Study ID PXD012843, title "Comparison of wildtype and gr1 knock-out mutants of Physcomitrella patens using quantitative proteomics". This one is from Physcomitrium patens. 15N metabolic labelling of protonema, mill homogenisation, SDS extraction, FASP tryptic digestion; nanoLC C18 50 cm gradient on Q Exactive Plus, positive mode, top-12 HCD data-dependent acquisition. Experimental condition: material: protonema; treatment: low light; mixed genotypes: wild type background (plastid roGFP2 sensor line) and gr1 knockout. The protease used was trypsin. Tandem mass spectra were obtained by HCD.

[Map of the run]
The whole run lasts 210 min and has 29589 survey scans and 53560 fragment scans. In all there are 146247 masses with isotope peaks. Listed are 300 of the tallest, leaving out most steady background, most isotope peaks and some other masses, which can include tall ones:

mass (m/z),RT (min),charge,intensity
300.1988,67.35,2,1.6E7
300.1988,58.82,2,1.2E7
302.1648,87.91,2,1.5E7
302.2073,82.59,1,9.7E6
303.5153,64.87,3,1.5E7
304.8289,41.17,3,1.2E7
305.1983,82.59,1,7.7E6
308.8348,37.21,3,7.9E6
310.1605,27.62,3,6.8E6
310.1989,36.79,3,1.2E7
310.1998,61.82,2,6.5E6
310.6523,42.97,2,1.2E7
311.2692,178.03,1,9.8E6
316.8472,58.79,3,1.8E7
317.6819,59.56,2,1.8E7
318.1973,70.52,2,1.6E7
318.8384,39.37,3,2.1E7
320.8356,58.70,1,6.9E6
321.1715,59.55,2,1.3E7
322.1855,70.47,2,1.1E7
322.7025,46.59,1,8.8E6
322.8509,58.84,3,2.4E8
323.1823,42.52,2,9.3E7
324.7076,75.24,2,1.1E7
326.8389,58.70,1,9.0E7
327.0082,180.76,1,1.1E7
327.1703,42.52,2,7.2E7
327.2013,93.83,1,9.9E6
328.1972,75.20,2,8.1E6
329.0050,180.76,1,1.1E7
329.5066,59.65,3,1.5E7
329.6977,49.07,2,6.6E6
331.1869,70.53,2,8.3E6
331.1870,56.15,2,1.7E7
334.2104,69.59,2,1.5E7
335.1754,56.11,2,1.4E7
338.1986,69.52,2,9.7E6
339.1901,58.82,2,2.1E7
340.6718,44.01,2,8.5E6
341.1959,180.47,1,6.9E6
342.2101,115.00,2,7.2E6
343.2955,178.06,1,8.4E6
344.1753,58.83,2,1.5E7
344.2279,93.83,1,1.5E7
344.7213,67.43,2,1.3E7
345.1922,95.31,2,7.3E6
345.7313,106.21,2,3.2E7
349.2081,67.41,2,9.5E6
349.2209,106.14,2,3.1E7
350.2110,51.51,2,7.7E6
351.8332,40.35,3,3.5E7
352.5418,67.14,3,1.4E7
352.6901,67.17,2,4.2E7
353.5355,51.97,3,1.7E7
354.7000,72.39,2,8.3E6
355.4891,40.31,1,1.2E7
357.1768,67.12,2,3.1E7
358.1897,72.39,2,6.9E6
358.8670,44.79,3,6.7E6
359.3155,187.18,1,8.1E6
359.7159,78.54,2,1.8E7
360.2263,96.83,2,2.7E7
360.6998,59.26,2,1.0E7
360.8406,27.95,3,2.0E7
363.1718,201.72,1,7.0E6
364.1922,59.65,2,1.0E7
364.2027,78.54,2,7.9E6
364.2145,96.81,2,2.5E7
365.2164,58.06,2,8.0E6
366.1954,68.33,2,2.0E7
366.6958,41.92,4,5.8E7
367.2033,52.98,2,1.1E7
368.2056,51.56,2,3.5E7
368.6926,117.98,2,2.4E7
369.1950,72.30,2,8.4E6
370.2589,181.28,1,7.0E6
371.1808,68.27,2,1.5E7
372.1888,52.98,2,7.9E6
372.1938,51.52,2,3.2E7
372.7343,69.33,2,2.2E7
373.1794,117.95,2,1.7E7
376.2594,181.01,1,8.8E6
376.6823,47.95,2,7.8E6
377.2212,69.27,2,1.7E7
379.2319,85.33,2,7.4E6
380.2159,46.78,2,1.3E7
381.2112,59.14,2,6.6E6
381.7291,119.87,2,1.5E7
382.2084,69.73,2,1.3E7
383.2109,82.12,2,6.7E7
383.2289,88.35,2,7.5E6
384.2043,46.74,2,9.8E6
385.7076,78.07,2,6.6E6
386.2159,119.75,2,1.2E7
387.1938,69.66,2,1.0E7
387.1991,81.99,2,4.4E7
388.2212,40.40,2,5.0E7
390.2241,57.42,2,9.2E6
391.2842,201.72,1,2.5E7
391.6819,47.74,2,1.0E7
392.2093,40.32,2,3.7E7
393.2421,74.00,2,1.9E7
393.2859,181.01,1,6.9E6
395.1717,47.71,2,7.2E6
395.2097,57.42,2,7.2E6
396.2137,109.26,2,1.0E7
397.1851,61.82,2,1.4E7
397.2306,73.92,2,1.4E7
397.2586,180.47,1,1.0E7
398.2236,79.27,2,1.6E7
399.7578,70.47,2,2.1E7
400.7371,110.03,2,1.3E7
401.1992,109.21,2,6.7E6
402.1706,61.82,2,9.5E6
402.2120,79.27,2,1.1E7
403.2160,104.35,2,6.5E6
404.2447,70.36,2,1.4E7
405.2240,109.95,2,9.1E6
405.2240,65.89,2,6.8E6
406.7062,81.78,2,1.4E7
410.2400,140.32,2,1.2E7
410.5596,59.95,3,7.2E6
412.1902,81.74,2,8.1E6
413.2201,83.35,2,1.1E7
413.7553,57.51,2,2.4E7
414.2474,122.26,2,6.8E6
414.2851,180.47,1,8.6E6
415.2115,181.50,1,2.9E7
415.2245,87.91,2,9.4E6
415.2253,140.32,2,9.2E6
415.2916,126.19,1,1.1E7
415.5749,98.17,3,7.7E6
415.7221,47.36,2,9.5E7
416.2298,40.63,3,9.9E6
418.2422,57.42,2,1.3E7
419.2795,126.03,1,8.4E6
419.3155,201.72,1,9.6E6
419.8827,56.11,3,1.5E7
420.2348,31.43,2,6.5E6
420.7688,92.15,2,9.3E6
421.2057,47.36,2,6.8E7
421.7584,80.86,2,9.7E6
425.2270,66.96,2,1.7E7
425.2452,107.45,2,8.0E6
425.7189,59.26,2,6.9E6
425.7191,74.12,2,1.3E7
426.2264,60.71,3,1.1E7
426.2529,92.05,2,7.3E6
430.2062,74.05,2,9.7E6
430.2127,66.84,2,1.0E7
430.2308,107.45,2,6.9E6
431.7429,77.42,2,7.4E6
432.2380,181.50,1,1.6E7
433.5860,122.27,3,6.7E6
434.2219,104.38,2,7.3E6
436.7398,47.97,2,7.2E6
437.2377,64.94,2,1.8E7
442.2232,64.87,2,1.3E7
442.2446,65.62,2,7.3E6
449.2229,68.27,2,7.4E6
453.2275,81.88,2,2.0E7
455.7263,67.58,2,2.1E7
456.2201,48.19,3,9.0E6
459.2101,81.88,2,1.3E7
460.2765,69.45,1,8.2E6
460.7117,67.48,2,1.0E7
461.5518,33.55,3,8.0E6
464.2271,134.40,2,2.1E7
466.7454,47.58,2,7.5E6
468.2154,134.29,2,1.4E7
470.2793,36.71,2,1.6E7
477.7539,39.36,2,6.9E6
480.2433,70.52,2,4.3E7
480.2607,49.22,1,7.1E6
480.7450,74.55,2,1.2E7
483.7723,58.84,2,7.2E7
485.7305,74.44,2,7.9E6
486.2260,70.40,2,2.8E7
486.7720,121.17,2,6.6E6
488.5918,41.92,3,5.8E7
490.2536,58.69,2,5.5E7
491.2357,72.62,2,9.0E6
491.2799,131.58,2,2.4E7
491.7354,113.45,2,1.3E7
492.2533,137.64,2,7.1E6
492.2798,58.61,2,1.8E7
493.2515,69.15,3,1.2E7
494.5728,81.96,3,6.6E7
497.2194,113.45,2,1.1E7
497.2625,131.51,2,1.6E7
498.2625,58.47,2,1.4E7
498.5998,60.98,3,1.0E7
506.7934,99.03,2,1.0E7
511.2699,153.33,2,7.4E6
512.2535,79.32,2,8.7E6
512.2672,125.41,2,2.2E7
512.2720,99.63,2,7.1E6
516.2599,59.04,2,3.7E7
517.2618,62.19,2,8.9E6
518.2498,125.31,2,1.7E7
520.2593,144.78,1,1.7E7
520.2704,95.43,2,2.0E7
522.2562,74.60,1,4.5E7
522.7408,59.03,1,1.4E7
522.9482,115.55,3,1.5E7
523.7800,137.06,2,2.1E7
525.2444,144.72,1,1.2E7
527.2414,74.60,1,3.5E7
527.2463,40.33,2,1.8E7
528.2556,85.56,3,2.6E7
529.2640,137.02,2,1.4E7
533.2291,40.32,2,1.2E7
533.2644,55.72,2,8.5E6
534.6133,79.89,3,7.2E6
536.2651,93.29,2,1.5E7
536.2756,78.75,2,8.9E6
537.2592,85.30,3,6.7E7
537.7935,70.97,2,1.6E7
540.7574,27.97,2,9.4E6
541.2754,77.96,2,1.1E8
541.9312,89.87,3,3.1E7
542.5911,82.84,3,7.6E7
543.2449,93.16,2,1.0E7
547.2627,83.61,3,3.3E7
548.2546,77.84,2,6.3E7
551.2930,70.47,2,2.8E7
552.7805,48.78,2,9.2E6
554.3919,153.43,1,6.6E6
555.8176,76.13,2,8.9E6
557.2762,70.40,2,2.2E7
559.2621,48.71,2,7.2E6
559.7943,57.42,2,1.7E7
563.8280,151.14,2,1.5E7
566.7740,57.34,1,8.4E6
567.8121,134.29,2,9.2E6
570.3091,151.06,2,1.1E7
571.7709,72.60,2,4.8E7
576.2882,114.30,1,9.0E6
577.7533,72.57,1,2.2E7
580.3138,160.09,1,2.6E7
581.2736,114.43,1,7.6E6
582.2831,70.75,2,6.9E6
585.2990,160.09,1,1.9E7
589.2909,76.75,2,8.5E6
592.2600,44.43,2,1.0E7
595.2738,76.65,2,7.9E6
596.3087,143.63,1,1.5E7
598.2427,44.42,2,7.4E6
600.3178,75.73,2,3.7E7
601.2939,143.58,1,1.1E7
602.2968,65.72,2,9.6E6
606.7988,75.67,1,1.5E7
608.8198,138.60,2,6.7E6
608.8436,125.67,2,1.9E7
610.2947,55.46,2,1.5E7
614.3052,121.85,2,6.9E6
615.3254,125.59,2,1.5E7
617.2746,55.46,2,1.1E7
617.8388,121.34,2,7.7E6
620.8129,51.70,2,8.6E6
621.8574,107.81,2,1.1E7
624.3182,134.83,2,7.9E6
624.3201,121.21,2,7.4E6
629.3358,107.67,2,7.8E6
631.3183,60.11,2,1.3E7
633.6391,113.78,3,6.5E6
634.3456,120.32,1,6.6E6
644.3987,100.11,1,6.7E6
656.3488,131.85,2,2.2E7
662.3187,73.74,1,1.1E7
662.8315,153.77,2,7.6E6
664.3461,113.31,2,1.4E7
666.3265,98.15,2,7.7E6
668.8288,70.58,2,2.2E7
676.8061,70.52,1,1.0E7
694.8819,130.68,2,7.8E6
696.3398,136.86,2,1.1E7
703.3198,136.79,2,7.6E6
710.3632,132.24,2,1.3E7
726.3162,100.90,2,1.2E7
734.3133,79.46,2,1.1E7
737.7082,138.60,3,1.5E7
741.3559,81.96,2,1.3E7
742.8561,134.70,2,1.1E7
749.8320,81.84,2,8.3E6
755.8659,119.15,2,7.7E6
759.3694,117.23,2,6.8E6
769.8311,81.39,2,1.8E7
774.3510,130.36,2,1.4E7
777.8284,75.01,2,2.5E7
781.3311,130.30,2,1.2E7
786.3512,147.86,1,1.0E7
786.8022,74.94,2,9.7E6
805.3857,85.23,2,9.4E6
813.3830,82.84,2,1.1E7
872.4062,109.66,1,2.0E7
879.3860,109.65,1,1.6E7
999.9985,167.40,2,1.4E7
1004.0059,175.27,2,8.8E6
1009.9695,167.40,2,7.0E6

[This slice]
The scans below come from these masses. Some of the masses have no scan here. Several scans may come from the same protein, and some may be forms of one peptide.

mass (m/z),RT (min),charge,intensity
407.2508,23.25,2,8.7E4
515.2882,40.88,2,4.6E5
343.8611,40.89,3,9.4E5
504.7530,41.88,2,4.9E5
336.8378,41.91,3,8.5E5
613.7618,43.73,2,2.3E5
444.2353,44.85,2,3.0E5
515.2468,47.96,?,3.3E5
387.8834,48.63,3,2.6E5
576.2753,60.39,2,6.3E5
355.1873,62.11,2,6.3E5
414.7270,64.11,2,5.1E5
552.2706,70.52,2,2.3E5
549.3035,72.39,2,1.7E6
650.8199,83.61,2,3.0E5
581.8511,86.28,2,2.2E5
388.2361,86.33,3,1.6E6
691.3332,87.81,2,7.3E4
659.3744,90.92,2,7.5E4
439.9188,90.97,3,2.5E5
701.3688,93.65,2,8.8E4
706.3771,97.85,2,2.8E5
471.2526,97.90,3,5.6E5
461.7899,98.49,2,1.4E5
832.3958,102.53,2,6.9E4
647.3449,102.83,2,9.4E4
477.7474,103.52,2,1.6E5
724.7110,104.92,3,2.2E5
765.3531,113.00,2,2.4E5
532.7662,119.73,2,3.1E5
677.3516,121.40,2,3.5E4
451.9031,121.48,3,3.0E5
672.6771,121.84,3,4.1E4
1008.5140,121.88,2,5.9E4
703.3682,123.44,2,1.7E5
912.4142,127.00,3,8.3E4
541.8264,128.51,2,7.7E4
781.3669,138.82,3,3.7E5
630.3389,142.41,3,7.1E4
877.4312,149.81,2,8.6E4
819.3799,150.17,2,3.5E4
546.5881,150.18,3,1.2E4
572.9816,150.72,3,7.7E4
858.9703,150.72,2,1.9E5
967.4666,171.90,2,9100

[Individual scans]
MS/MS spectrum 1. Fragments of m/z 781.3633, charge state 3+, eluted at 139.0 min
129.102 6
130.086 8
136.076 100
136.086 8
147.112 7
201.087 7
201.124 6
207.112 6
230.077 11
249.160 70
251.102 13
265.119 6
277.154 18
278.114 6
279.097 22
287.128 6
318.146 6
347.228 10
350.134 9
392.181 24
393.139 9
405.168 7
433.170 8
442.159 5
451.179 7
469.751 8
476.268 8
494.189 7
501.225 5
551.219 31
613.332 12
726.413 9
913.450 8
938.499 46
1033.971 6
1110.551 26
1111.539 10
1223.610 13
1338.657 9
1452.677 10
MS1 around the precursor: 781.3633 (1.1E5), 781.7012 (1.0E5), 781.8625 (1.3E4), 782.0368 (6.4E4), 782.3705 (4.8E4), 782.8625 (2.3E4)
Ions assigned: 147.112 -> y1+ +K; 347.228 -> y3+ +SL; 476.268 -> y4+ +E; 613.332 -> y5+ +H; 726.413 -> y6+ +L; 938.499 -> y8+ +PD; 469.751 -> y8++; 1110.551 -> y10+ +GD; 1223.610 -> y11+ +L; 1338.657 -> y12+ +D; 1452.677 -> y13+ +N; 277.154 -> b2+ +IY; 392.181 -> b3+ +D; 129.102 -> y1-H2O+; 130.086 -> y1-NH3+; 249.160 -> a2+; 201.124 -> internal SL; 230.077 -> internal ND; 251.102 -> internal YD-CO; 265.119 -> internal TY; 278.114 -> internal YN; 279.097 -> internal YD; 350.134 -> internal DYA; 393.139 -> internal YND; 442.159 -> internal YDY; 451.179 -> internal DYAT; 494.189 -> internal TYND; 136.076 -> immonium Y
Likeliest peptide: IYDYATYNDLGDPDLHESLK
ID confidence: 0.99
Other possibilities: none close

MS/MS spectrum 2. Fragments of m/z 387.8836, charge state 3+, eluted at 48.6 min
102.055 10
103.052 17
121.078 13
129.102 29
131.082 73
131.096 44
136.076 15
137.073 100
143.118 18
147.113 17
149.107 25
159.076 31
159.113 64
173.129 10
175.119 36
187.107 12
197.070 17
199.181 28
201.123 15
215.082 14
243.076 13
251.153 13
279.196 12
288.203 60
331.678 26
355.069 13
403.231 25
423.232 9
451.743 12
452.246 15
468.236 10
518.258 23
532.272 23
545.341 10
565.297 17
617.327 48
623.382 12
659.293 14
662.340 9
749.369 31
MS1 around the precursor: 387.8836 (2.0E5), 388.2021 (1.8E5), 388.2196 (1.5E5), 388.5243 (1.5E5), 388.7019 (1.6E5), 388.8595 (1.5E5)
Ions assigned: 147.113 -> y1+ +K; 749.369 -> y6+; 468.236 -> y8++ +SV; 129.102 -> y1-H2O+; 199.181 -> a2+; 102.055 -> immonium E
Likeliest peptide: IISVDEETKK
ID confidence: 0.90
Other possibilities: none close

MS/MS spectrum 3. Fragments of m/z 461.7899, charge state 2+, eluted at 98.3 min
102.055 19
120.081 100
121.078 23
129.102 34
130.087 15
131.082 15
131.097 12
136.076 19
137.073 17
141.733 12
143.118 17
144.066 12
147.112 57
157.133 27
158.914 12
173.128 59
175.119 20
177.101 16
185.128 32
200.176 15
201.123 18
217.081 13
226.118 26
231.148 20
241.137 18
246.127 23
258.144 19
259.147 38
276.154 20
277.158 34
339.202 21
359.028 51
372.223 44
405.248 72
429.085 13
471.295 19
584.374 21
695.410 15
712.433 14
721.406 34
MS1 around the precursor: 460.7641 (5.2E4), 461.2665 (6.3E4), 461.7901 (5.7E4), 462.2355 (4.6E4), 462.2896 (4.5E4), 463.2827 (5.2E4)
Ions assigned: 147.112 -> y1+ +K; 372.223 -> y4+ +PGA; 471.295 -> y5+ +V; 584.374 -> y6+ +L; 712.433 -> y7+ +Q; 405.248 -> y8++ +P; 339.202 -> b3+ +IPQ; 129.102 -> y1-H2O+; 130.087 -> y1-NH3+; 201.123 -> y2-NH3+; 258.144 -> y3-NH3+; 695.410 -> y7-NH3+; 226.118 -> internal PGA
Likeliest peptide: IPQLVPGAK
ID confidence: 0.98
Other possibilities: none close

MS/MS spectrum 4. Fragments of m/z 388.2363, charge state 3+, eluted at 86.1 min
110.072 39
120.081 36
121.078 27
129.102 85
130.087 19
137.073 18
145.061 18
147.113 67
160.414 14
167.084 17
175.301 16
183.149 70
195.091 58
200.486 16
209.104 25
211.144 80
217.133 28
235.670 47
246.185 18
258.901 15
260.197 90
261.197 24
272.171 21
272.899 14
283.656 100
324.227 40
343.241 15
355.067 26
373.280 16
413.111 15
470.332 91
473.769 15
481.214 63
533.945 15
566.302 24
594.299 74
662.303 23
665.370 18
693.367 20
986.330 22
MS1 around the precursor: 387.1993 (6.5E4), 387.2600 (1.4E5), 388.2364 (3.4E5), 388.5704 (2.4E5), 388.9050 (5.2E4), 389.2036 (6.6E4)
Ions assigned: 147.113 -> y1+ +K; 260.197 -> y2+ +L; 373.280 -> y3+ +I; 470.332 -> y4+ +P; 235.670 -> y4++; 145.061 -> b2+ +SG; 481.214 -> b5+ +QHA; 594.299 -> b6+ +I; 693.367 -> b7+ +V; 129.102 -> y1-H2O+; 130.087 -> y1-NH3+; 566.302 -> a6+; 665.370 -> a7+; 324.227 -> internal PIL; 110.072 -> immonium H
Likeliest peptide: SGQHAIVPILK
ID confidence: 0.99
Other possibilities: none close

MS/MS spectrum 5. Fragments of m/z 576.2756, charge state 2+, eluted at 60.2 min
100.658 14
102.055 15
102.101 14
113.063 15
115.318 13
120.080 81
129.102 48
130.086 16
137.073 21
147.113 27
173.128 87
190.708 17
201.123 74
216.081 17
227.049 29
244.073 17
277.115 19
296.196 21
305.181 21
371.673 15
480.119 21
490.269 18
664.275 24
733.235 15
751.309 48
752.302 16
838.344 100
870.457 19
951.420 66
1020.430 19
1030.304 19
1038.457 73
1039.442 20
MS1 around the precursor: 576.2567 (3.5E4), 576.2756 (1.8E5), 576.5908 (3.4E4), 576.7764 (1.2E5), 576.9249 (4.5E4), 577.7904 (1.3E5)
Ions assigned: 147.113 -> y1+ +K; 305.181 -> y3+ +SA; 664.275 -> y6+ +EDD; 751.309 -> y7+ +S; 838.344 -> y8+ +S; 951.420 -> y9+ +L; 1038.457 -> y10+ +S; 201.123 -> b2+ +IS; 129.102 -> y1-H2O+; 130.086 -> y1-NH3+; 296.196 -> b3-H2O+; 173.128 -> a2+; 102.055 -> immonium E
Likeliest peptide: ISLSSEDDSAK
ID confidence: 0.99
Other possibilities: none close

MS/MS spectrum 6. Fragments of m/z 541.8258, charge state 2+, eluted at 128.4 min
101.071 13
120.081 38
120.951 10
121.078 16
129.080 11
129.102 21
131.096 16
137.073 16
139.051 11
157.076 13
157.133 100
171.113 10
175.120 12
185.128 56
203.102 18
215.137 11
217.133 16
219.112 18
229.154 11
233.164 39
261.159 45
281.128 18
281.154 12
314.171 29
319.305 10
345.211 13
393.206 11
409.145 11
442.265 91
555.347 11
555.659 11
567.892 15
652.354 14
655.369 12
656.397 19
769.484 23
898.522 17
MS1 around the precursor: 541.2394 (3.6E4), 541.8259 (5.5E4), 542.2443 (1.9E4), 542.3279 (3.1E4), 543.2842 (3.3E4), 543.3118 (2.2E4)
Ions assigned: 345.211 -> y3+ +PTK; 442.265 -> y4+ +P; 555.347 -> y5+ +L; 656.397 -> y6+ +T; 769.484 -> y7+ +L; 898.522 -> y8+ +E; 185.128 -> b2+ +AI; 314.171 -> b3+ +E; 129.102 -> y1-H2O+; 157.133 -> a2+; 215.137 -> internal LT
Likeliest peptide: AIELTLPPTK
ID confidence: 0.99
Other possibilities: none close

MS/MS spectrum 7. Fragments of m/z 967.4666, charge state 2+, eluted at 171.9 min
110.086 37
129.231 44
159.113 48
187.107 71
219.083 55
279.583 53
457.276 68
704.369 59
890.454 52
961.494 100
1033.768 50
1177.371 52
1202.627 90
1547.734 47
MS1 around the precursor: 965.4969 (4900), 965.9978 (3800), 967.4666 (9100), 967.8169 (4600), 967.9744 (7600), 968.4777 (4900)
Ions assigned: 704.369 -> y5+; 890.454 -> y6+ +W; 961.494 -> y7+ +A; 1202.627 -> y9+ +LQ; 1547.734 -> y12+ +DTE; 187.107 -> b2+ +SV; 159.113 -> a2+
Likeliest peptide: SVAEDTELQAWWTEIR
ID confidence: 0.90
Other possibilities: none close

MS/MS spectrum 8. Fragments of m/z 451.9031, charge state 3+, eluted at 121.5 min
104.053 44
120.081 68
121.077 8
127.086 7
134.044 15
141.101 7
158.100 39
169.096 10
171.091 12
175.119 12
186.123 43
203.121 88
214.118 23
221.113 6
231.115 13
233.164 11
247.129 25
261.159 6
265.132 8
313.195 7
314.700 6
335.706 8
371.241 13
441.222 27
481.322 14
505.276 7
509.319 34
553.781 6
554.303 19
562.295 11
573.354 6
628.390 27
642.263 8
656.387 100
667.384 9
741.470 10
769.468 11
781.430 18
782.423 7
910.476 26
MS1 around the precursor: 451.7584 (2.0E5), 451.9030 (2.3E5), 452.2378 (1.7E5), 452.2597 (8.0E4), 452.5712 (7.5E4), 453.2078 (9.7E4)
Ions assigned: 175.119 -> y1+ +R; 441.222 -> y3+ +HE; 221.113 -> y3++; 554.303 -> y4+ +I; 667.384 -> y5+ +L; 781.430 -> y6+ +N; 910.476 -> y7+ +E; 505.276 -> y8++ +V; 562.295 -> y9++ +N; 231.115 -> b2+ +MV; 553.781 -> y9-NH3++; 203.121 -> a2+; 104.053 -> immonium M
Likeliest peptide: MVNVENLIHER
ID confidence: 0.99
Other possibilities: none close

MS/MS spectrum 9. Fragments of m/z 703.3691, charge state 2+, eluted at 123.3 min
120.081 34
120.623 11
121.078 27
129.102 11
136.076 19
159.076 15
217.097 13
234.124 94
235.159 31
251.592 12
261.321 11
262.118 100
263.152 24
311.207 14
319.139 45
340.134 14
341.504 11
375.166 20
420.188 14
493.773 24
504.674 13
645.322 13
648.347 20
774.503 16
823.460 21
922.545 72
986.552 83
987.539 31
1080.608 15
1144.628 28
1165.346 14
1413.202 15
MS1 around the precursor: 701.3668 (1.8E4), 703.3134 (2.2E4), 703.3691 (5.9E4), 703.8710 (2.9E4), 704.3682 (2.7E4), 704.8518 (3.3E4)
Ions assigned: 648.347 -> y5+; 986.552 -> y9+; 493.773 -> y9++; 1144.628 -> y11+ +GT; 262.118 -> b2+ +NF; 319.139 -> b3+ +G; 420.188 -> b4+ +T; 922.545 -> y9-CH4SO+; 1080.608 -> y11-CH4SO+; 234.124 -> a2+; 159.076 -> internal GT; 120.081 -> immonium F
Likeliest peptide: NFGTPGAIIVM(ox)NR
ID confidence: 0.90
Other possibilities: none close

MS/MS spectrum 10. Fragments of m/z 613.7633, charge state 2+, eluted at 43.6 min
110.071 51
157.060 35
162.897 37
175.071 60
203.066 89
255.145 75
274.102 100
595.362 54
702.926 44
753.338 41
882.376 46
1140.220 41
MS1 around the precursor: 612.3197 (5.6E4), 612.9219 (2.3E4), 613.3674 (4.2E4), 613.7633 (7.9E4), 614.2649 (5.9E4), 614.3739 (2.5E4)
Ions assigned: 753.338 -> y6+; 882.376 -> y7+ +E; 203.066 -> b2+ +SD; 274.102 -> b3+ +A; 175.071 -> a2+
Likeliest peptide: SDAAEYAQEDK
ID confidence: 0.90
Other possibilities: none close

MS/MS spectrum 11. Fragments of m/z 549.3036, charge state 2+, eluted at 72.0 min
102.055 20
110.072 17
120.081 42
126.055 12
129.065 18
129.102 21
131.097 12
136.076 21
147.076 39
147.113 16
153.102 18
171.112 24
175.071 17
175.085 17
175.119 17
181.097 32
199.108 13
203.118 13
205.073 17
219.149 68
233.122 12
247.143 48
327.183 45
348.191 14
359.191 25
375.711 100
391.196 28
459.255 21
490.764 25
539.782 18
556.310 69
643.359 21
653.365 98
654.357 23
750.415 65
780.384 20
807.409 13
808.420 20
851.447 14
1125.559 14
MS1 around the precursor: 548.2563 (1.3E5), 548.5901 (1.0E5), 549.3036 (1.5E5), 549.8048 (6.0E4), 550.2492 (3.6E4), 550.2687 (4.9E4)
Ions assigned: 147.113 -> y1+ +K; 459.255 -> y5+; 556.310 -> y6+ +P; 653.365 -> y7+ +P; 327.183 -> y7++; 750.415 -> y8+ +P; 375.711 -> y8++; 247.143 -> b2+ +VF; 348.191 -> b3+ +T; 129.102 -> y1-H2O+; 490.764 -> y10-H2O++; 219.149 -> a2+; 171.112 -> internal TP-CO; 181.097 -> internal TP-H2O; 199.108 -> internal TP; 120.081 -> immonium F
Likeliest peptide: VFTPPPPGSAK
ID confidence: 0.99
Other possibilities: none close

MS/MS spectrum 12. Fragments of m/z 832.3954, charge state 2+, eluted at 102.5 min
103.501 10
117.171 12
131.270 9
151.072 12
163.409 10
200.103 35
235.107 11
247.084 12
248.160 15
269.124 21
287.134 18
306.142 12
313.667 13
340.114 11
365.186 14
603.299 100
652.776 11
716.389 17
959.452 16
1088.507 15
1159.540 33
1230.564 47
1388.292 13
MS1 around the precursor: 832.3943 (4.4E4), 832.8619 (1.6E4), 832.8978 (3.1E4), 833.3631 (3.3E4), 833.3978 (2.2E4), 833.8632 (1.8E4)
Ions assigned: 248.160 -> y2+ +TK; 603.299 -> y5+ +PEE; 716.389 -> y6+ +L; 959.452 -> y8+ +NE; 1088.507 -> y9+ +E; 1159.540 -> y10+ +A; 1230.564 -> y11+ +A; 200.103 -> b2+ +AQ; 287.134 -> b3+ +S; 269.124 -> b3-H2O+; 235.107 -> internal SF; 306.142 -> internal SFA
Likeliest peptide: AQSFAAENELPEETK
ID confidence: 0.99
Other possibilities: none close

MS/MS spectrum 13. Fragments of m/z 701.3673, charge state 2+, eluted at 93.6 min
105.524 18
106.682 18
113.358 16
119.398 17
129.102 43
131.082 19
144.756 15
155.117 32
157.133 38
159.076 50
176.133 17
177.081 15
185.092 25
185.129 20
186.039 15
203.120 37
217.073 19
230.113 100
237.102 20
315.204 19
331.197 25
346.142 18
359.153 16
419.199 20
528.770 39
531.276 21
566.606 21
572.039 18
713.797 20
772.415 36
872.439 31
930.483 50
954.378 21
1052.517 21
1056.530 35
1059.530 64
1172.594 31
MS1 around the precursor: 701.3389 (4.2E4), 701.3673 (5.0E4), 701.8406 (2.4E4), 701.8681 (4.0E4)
Ions assigned: 331.197 -> y3+ +SPK; 531.276 -> y5+ +AE; 772.415 -> y8+ +AAV; 930.483 -> y10+ +SA; 1059.530 -> y11+ +E; 159.076 -> b2+ +SA; 230.113 -> b3+ +A; 129.102 -> y1-H2O+; 131.082 -> a2+; 359.153 -> internal ESAA
Likeliest peptide: SAAIESAAAVAESPK
ID confidence: 0.99
Other possibilities: none close

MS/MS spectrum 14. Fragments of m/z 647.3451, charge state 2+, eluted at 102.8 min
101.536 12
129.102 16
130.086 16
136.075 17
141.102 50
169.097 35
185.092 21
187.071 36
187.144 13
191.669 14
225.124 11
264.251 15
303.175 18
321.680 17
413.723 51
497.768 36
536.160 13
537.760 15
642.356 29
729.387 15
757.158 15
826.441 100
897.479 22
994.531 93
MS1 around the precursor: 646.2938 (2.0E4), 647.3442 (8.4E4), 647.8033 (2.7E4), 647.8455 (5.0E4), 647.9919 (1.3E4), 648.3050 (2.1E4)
Ions assigned: 303.175 -> y2+ +QR; 642.356 -> y5+ +PIE; 729.387 -> y6+ +S; 826.441 -> y7+ +P; 413.723 -> y7++; 897.479 -> y8+ +A; 994.531 -> y9+ +P; 497.768 -> y9++; 187.071 -> b2+ +EG; 141.102 -> internal PA-CO; 169.097 -> internal PA; 185.092 -> internal PS
Likeliest peptide: EGIPAPSPIEQR
ID confidence: 0.99
Other possibilities: none close

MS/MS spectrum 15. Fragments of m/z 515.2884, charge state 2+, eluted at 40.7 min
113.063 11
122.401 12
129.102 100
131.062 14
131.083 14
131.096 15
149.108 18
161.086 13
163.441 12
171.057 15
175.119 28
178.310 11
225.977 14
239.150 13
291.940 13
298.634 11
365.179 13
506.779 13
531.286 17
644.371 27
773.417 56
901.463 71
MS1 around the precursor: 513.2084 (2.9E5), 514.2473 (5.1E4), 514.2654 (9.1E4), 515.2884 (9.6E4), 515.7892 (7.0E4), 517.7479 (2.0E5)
Ions assigned: 175.119 -> y1+ +R; 531.286 -> y4+ +ENL; 644.371 -> y5+ +L; 773.417 -> y6+ +E; 901.463 -> y7+ +Q; 239.150 -> b2-H2O+; 506.779 -> p-NH3++
Likeliest peptide: KQELENLR
ID confidence: 0.99
Other possibilities: none close

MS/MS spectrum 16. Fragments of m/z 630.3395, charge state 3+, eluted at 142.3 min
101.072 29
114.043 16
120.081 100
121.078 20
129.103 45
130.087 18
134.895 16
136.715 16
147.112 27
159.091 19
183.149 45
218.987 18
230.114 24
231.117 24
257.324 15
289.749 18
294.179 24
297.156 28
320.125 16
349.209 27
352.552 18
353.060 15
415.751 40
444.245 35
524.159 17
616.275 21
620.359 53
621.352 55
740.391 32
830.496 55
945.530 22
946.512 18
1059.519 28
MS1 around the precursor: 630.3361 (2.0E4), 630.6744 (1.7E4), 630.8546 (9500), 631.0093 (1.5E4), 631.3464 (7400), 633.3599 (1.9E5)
Ions assigned: 147.112 -> y1+ +K; 349.209 -> y3+ +TT; 620.359 -> y6+ +SAI; 830.496 -> y8+ +PI; 415.751 -> y8++; 945.530 -> y9+ +D; 444.245 -> b4+; 740.391 -> b7+ +PAQ; 129.103 -> y1-H2O+; 130.087 -> y1-NH3+; 297.156 -> internal PAQ; 320.125 -> internal FGD; 616.275 -> internal PAQFGD; 101.072 -> immonium Q; 120.081 -> immonium F
Likeliest peptide: SKLDPAQFGDPISAITTK
ID confidence: 0.90
Other possibilities: none close

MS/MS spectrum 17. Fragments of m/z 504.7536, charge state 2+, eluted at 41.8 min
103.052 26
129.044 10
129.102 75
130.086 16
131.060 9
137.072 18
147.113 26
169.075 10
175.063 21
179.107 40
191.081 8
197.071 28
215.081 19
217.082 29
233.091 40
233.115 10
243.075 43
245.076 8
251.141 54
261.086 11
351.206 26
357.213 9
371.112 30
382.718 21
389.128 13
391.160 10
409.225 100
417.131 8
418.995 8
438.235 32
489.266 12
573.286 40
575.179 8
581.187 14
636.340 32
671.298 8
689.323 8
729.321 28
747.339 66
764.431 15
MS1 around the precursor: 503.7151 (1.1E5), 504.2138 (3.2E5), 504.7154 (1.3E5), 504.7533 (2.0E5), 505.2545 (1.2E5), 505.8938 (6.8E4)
Ions assigned: 147.113 -> y1+ +K; 489.266 -> y4+ +DQV; 636.340 -> y5+ +F; 764.431 -> y6+ +K; 382.718 -> y6++; 245.076 -> b2+ +DE; 129.102 -> y1-H2O+; 130.086 -> y1-NH3+; 357.213 -> y3-NH3+; 438.235 -> y7-H2O++; 217.082 -> a2+; 391.160 -> internal FDQ
Likeliest peptide: DEKFDQVK
ID confidence: 0.99
Other possibilities: none close

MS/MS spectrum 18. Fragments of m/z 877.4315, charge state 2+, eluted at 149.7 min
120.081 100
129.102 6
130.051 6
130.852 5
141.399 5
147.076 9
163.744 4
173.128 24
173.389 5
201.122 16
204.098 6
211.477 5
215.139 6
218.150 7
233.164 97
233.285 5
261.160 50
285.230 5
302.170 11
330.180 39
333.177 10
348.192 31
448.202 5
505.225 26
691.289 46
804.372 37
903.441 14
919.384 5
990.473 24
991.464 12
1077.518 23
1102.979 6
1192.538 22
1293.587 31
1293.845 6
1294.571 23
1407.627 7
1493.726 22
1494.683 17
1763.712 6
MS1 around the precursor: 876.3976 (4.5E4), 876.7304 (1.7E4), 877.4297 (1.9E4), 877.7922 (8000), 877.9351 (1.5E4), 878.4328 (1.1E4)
Ions assigned: 218.150 -> y2+ +AK; 333.177 -> y3+ +D; 448.202 -> y4+ +D; 505.225 -> y5+ +G; 691.289 -> y7+ +GE; 804.372 -> y8+ +L; 903.441 -> y9+ +V; 990.473 -> y10+ +S; 1077.518 -> y11+ +S; 1192.538 -> y12+ +D; 1293.587 -> y13+ +T; 261.160 -> b2+ +FL; 348.192 -> b3+ +S; 129.102 -> y1-H2O+; 201.122 -> y2-NH3+; 330.180 -> b3-H2O+; 233.164 -> a2+; 215.139 -> internal LT; 302.170 -> internal SLT; 120.081 -> immonium F
Likeliest peptide: FLSLTDSSVLGEGDDAK
ID confidence: 0.99
Other possibilities: none close

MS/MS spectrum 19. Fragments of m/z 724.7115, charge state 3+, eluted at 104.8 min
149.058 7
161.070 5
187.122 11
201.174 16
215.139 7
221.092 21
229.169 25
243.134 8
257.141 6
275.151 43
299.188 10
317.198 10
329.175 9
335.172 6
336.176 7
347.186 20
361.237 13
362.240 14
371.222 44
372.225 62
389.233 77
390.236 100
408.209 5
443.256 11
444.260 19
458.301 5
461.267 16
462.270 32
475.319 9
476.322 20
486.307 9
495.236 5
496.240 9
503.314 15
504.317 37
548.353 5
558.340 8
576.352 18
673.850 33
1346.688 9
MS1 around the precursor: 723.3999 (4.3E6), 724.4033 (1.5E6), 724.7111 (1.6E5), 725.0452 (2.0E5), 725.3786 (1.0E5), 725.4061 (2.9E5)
Ions assigned: 1346.688 -> y13+; 673.850 -> y13++; 243.134 -> b2+ +LE; 408.209 -> y7-NH3++; 215.139 -> a2+
Likeliest peptide: LEENLGAVPAGSTTDSEVVKR
ID confidence: 0.60
Other possibilities: none close

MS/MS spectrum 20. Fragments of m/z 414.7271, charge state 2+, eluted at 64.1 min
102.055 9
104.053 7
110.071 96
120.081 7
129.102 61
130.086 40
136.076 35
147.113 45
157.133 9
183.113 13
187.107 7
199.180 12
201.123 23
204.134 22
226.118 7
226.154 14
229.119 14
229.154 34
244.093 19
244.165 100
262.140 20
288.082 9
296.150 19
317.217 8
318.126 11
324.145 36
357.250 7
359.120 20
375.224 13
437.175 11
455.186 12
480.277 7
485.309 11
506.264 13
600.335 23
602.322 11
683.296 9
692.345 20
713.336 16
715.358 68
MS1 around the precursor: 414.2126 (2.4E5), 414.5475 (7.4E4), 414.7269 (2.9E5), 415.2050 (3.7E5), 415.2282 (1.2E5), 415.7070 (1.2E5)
Ions assigned: 147.113 -> y1+ +K; 244.165 -> y2+ +P; 357.250 -> y3+ +L; 485.309 -> y5+ +GA; 600.335 -> y6+ +D; 715.358 -> y7+ +D; 229.119 -> b2+ +ID; 129.102 -> y1-H2O+; 130.086 -> y1-NH3+; 226.154 -> y2-H2O+; 201.123 -> a2+; 244.093 -> internal DGA; 288.082 -> internal DDG; 359.120 -> internal DDGA
Likeliest peptide: IDDGALPK
ID confidence: 0.99
Other possibilities: none close

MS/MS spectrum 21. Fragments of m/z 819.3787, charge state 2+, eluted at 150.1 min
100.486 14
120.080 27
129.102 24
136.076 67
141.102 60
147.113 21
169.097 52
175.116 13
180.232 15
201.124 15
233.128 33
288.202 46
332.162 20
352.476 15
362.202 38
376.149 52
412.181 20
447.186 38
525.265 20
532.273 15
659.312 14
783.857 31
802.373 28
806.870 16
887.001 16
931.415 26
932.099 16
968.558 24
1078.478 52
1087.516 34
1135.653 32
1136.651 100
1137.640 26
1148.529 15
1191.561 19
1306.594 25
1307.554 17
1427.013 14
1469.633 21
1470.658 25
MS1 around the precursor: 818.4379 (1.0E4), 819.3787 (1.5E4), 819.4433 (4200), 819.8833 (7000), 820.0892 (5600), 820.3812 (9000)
Ions assigned: 147.113 -> y1+ +K; 362.202 -> y3+ +SQ; 525.265 -> y4+ +Y; 802.373 -> y6+ +NY; 931.415 -> y7+ +E; 1078.478 -> y8+ +F; 1191.561 -> y9+ +L; 1306.594 -> y10+ +D; 783.857 -> y12++ +PY; 169.097 -> b2+ +AP; 332.162 -> b3+ +Y; 447.186 -> b4+ +D; 129.102 -> y1-H2O+; 141.102 -> a2+; 376.149 -> internal PYD; 120.080 -> immonium F; 136.076 -> immonium Y
Likeliest peptide: APYDLFENYYSQK
ID confidence: 0.99
Other possibilities: none close

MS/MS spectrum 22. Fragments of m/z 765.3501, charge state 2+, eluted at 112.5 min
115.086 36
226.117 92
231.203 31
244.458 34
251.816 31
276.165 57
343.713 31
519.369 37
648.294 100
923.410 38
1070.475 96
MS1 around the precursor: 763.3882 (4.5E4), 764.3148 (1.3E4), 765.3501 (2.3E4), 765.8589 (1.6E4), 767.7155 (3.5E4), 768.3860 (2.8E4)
Ions assigned: 276.165 -> y2+ +TR; 1070.475 -> y10+; 648.294 -> y12++ +PQ; 923.410 -> b9+; 226.117 -> internal PQ
Likeliest peptide: SFPQFGTTGDTDTR
ID confidence: 0.90
Other possibilities: none close

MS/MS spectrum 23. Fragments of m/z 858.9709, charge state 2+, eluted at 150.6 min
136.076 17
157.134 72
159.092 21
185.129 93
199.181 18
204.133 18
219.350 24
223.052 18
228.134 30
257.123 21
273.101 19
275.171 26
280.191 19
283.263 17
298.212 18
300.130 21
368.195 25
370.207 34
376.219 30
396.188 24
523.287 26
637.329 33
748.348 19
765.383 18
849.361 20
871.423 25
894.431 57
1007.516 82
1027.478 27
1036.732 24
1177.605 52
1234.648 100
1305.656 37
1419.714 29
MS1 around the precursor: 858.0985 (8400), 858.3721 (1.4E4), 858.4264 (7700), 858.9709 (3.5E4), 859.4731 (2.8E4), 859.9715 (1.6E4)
Ions assigned: 204.133 -> y2+ +GK; 275.171 -> y3+ +A; 376.219 -> y4+ +T; 523.287 -> y5+ +F; 637.329 -> y6+ +N; 765.383 -> y7+ +Q; 894.431 -> y8+ +E; 1007.516 -> y9+ +I; 1177.605 -> y11+ +GI; 1234.648 -> y12+ +G; 1419.714 -> y14+ +NA; 185.129 -> b2+ +AL; 298.212 -> b3+ +I; 157.134 -> a2+; 228.134 -> internal IN; 300.130 -> internal NAGG
Likeliest peptide: ALINAGGIIEQNFTAGK
ID confidence: 0.99
Other possibilities: none close

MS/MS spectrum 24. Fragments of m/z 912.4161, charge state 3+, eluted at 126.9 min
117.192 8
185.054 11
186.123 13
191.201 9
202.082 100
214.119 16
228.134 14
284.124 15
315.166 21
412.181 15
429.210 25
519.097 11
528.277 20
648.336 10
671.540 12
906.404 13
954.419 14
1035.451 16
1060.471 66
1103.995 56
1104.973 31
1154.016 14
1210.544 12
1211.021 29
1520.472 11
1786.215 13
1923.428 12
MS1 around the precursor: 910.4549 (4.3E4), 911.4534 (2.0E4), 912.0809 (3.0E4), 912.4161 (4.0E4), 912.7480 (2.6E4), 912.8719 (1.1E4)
Ions assigned: 648.336 -> y5+; 906.404 -> y7+ +EE; 1035.451 -> y8+ +E; 954.419 -> y16++; 1060.471 -> y18++ +PD; 1103.995 -> y19++ +S; 1210.544 -> y21++ +NV; 202.082 -> b2+ +SN; 315.166 -> b3+ +L; 429.210 -> b4+ +N; 528.277 -> b5+ +V; 185.054 -> b2-NH3+; 412.181 -> b4-NH3+; 186.123 -> internal NV-CO; 214.119 -> internal NV; 228.134 -> internal NL; 284.124 -> internal PDA
Likeliest peptide: SNLNVSPDATVEEDEVEEETEKDR with an M+1 precursor
ID confidence: 0.90
Other possibilities: none close

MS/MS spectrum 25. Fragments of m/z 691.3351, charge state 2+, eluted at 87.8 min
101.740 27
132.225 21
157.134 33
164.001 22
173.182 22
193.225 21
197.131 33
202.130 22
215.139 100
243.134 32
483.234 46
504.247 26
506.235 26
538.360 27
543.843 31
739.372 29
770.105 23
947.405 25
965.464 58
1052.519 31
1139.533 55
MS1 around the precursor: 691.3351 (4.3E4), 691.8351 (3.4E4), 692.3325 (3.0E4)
Ions assigned: 739.372 -> y6+; 965.464 -> y8+ +PE; 483.234 -> y8++; 1139.533 -> y10+ +SS; 243.134 -> b2+ +EI; 215.139 -> a2+
Likeliest peptide: EISSPEFTNTTR
ID confidence: 0.90
Other possibilities: none close

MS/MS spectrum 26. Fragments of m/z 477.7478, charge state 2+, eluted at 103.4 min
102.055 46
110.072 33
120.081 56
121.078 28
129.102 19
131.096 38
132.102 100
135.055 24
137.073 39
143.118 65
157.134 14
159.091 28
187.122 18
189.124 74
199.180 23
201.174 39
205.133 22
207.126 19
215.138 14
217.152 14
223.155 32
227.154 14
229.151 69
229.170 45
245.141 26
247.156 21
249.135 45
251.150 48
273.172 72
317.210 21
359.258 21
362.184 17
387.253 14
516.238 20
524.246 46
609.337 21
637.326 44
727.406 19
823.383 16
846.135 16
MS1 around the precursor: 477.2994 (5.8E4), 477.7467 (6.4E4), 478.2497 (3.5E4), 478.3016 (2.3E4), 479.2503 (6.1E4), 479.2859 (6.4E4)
Ions assigned: 132.102 -> y1+ +L; 189.124 -> y2+ +G; 251.150 -> b2+ +HI; 524.246 -> b5+ +ESG; 637.326 -> b6+ +L; 823.383 -> b8+ +EG; 362.184 -> b3-H2O+; 223.155 -> a2+; 609.337 -> a6+; 102.055 -> immonium E; 110.072 -> immonium H
Likeliest peptide: HIESGLEGL
ID confidence: 0.99
Other possibilities: none close

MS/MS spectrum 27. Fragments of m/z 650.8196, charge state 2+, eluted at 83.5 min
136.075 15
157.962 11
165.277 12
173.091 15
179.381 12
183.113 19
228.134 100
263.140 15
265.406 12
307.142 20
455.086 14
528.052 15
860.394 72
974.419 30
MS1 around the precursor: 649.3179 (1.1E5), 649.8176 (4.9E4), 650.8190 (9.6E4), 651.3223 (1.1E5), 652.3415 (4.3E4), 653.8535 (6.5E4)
Ions assigned: 307.142 -> y2+ +C(cam)K; 860.394 -> y8+; 974.419 -> y9+ +N; 228.134 -> b2+ +LN
Likeliest peptide: LNVNPGGNLDC(cam)K
ID confidence: 0.90
Other possibilities: none close

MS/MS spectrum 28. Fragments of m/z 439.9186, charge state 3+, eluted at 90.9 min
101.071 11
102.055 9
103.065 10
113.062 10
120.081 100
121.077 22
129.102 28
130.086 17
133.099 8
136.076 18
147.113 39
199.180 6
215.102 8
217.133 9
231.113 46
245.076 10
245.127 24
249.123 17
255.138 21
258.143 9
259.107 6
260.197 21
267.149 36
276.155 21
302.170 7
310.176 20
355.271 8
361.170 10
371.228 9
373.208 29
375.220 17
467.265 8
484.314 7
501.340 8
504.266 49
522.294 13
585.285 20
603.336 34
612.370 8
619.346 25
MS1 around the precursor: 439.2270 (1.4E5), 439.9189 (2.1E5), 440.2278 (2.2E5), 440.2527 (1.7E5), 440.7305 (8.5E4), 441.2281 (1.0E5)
Ions assigned: 147.113 -> y1+ +K; 276.155 -> y2+ +E; 375.220 -> y3+ +V; 522.294 -> y4+ +F; 619.346 -> y5+ +P; 310.176 -> y5++; 355.271 -> b3+ +KLL; 484.314 -> b4+ +E; 612.370 -> b5+ +Q; 129.102 -> y1-H2O+; 130.086 -> y1-NH3+; 258.143 -> y2-H2O+; 101.071 -> immonium Q; 102.055 -> immonium E; 120.081 -> immonium F
Likeliest peptide: KLLEQSPFVEK
ID confidence: 0.99
Other possibilities: none close

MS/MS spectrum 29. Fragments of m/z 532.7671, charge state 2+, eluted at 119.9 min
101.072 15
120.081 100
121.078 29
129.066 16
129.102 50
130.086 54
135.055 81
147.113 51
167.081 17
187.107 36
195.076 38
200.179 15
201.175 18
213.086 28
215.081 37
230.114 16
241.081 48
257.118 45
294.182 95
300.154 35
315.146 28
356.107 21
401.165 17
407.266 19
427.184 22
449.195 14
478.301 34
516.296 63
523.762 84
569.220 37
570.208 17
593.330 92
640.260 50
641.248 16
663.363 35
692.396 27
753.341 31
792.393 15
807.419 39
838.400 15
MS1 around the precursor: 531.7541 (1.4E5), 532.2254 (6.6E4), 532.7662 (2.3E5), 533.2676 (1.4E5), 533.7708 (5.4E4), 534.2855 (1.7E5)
Ions assigned: 147.113 -> y1+ +K; 294.182 -> y2+ +F; 407.266 -> y3+ +L; 478.301 -> y4+ +A; 593.330 -> y5+ +D; 692.396 -> y6+ +V; 807.419 -> y7+ +D; 129.102 -> y1-H2O+; 130.086 -> y1-NH3+; 241.081 -> b2-NH3+; 356.107 -> b3-NH3+; 569.220 -> b5-H2O+; 570.208 -> b5-NH3+; 640.260 -> b6-H2O+; 641.248 -> b6-NH3+; 753.341 -> b7-H2O+; 101.072 -> a1+; 230.114 -> a2+; 523.762 -> p-H2O++; 300.154 -> internal DAL; 401.165 -> internal DVDA; 120.081 -> immonium F
Likeliest peptide: QEDVDALFK
ID confidence: 0.99
Other possibilities: none close

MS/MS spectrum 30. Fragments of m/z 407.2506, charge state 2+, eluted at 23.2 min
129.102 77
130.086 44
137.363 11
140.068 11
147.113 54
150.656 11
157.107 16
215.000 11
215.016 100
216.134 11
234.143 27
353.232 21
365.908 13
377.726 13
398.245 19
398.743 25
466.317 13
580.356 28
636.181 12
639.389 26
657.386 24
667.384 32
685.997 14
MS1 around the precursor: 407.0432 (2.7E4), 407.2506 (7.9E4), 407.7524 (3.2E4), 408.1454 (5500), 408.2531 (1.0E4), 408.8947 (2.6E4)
Ions assigned: 147.113 -> y1+ +K; 234.143 -> y2+ +S; 657.386 -> y7+; 353.232 -> b3+ +RPV; 466.317 -> b4+ +L; 580.356 -> b6+ +GG; 667.384 -> b7+ +S; 129.102 -> y1-H2O+; 130.086 -> y1-NH3+; 216.134 -> y2-H2O+; 639.389 -> y7-H2O+; 398.245 -> p-H2O++; 398.743 -> p-NH3++
Likeliest peptide: RPVLGGSK
ID confidence: 0.99
Other possibilities: none close

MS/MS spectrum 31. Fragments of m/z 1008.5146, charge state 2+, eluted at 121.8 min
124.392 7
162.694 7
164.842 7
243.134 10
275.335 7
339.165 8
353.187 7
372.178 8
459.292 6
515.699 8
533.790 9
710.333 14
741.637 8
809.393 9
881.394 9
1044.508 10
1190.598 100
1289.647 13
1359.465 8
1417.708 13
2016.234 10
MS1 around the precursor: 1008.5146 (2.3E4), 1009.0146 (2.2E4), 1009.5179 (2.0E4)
Ions assigned: 1190.598 -> y12+; 1289.647 -> y13+ +V; 1417.708 -> y15+ +GA; 243.134 -> b2+ +LE; 372.178 -> b3+ +E; 710.333 -> b7-NH3+; 809.393 -> b8-NH3+
Likeliest peptide: LEENLGAVPAGSTTDSEVVK
ID confidence: 0.90
Other possibilities: none close

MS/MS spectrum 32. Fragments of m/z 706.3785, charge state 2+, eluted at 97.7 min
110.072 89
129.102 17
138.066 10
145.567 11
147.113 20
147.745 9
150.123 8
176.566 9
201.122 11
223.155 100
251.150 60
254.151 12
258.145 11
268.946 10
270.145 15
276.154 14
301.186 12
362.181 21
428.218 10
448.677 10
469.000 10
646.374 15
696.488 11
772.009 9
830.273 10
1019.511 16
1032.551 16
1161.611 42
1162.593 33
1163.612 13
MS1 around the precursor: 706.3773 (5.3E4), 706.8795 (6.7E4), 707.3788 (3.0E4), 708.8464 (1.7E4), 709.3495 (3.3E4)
Ions assigned: 147.113 -> y1+ +K; 276.154 -> y2+ +E; 646.374 -> y6+; 1032.551 -> y10+; 1161.611 -> y11+ +E; 251.150 -> b2+ +HI; 129.102 -> y1-H2O+; 258.145 -> y2-H2O+; 362.181 -> b3-H2O+; 1019.511 -> b10-H2O+; 223.155 -> a2+; 201.122 -> internal TV; 110.072 -> immonium H
Likeliest peptide: HIESGLEGLTVEK
ID confidence: 0.90
Other possibilities: none close

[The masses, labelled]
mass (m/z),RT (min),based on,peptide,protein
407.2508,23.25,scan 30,RPVLGGSK,Lipoxygenase (A0A2K1LA62)
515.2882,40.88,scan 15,KQELENLR,Lipoxygenase (A0A2K1LA62)
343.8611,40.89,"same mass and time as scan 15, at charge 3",KQELENLR,Lipoxygenase (A0A2K1LA62)
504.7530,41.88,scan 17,DEKFDQVK,Lipoxygenase (A0A2K1LA62)
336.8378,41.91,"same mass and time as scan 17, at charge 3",DEKFDQVK,Lipoxygenase (A0A2K1LA62)
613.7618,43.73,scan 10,SDAAEYAQEDK,Endoplasmin homolog (A9SVT7)
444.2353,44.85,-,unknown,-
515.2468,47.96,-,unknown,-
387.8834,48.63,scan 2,IISVDEETKK,FAD-binding PCMH-type domain-containing protein (A0A2K1JIL7)
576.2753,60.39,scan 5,ISLSSEDDSAK,Endoplasmin homolog (A9SVT7)
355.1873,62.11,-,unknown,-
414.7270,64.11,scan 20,IDDGALPK,Endoplasmin homolog (A9SVT7)
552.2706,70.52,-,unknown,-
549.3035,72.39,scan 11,VFTPPPPGSAK,Lipoxygenase (A0A2K1LA62)
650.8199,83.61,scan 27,LNVNPGGNLDC(cam)K,Chitin-binding type-1 domain-containing protein (A0A2K1KDT1)
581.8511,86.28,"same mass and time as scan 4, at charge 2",SGQHAIVPILK,Lipoxygenase (A0A2K1LA62)
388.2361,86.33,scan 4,SGQHAIVPILK,Lipoxygenase (A0A2K1LA62)
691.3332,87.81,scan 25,EISSPEFTNTTR,Rieske domain-containing protein (A0A2K1JUI8)
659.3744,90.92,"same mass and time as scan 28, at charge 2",KLLEQSPFVEK,Endoplasmin homolog (A9SVT7)
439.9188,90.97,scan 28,KLLEQSPFVEK,Endoplasmin homolog (A9SVT7)
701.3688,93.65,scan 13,SAAIESAAAVAESPK,3-oxoacyl-[acyl-carrier-protein] reductase (A0A2K1J1R5)
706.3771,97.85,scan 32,HIESGLEGLTVEK,Lipoxygenase (A0A2K1LA62)
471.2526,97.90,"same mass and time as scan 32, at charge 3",HIESGLEGLTVEK,Lipoxygenase (A0A2K1LA62)
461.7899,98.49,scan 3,IPQLVPGAK,a variant or close relative of Rieske domain-containing protein (A0A2K1JUI8)
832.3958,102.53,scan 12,AQSFAAENELPEETK,Gfo/Idh/MocA-like oxidoreductase N-terminal domain-containing protein (A9RHY9)
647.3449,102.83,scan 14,EGIPAPSPIEQR,FAD-binding PCMH-type domain-containing protein (A0A2K1JIL7)
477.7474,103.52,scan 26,HIESGLEGL,Lipoxygenase (A0A2K1LA62)
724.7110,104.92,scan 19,LEENLGAVPAGSTTDSEVVKR (uncertain),"Endoplasmin homolog (A9SVT7), if the peptide is right"
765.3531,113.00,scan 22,SFPQFGTTGDTDTR,Chitin-binding type-1 domain-containing protein (A0A2K1KDT1)
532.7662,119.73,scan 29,QEDVDALFK,3-oxoacyl-[acyl-carrier-protein] reductase (A0A2K1J1R5)
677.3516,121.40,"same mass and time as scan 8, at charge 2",MVNVENLIHER,Lipoxygenase (A0A2K1LA62)
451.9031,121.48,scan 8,MVNVENLIHER,Lipoxygenase (A0A2K1LA62)
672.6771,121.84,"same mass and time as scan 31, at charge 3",LEENLGAVPAGSTTDSEVVK,Endoplasmin homolog (A9SVT7)
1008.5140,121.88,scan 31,LEENLGAVPAGSTTDSEVVK,Endoplasmin homolog (A9SVT7)
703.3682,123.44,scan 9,NFGTPGAIIVM(ox)NR,Lipoxygenase (A0A2K1LA62)
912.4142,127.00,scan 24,SNLNVSPDATVEEDEVEEETEKDR with an M+1 precursor,Endoplasmin homolog (A9SVT7)
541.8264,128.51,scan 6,AIELTLPPTK,Lipoxygenase (A0A2K1LA62)
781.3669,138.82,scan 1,IYDYATYNDLGDPDLHESLK,Lipoxygenase (A0A2K1LA62)
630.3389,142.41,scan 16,SKLDPAQFGDPISAITTK,Lipoxygenase (A0A2K1LA62)
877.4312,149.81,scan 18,FLSLTDSSVLGEGDDAK,Endoplasmin homolog (A9SVT7)
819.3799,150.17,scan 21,APYDLFENYYSQK,Endoplasmin homolog (A9SVT7)
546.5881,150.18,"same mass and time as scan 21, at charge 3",APYDLFENYYSQK,Endoplasmin homolog (A9SVT7)
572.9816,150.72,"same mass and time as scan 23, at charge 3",ALINAGGIIEQNFTAGK,Lipoxygenase (A0A2K1LA62)
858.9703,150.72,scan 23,ALINAGGIIEQNFTAGK,Lipoxygenase (A0A2K1LA62)
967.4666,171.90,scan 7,SVAEDTELQAWWTEIR,Lipoxygenase (A0A2K1LA62)

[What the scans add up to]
- Scans 1, 4, 6, 7, 8, 9, 11, 15, 16, 17, 23, 26, 30 and 32: 14 peptides of Lipoxygenase (LOC112282145, A0A2K1LA62). These scans cover residues 190-202, 261-268, 281-308, 344-351, 362-372, 485-515, 565-574, 582-592, 662-678, 756-771 and 907-917 of its 956 residues.
- Scans 2 and 14: 2 peptides of FAD-binding PCMH-type domain-containing protein (LOC112290963, A0A2K1JIL7). These scans cover residues 213-222 and 539-550 of its 678 residues.
- Scans 3 and 25: 2 peptides of Rieske domain-containing protein (LOC112288693, A0A2K1JUI8) or of its close relatives.
- Scans 5, 10, 18, 20, 21, 24, 28 and 31: 8 peptides of Endoplasmin homolog (LOC112291538, A9SVT7). These scans cover residues 45-72, 131-147, 265-275, 403-415, 581-591, 731-741 and 775-798 of its 849 residues. Scan 19 may belong here too.
- Scans 13 and 29: 2 peptides of 3-oxoacyl-[acyl-carrier-protein] reductase (LOC112295544, A0A2K1J1R5). These scans cover residues 69-83 and 149-157 of its 330 residues.
- Scans 22 and 27: 2 peptides of Chitin-binding type-1 domain-containing protein (LOC112283224, A0A2K1KDT1). These scans cover residues 115-128 and 286-297 of its 311 residues.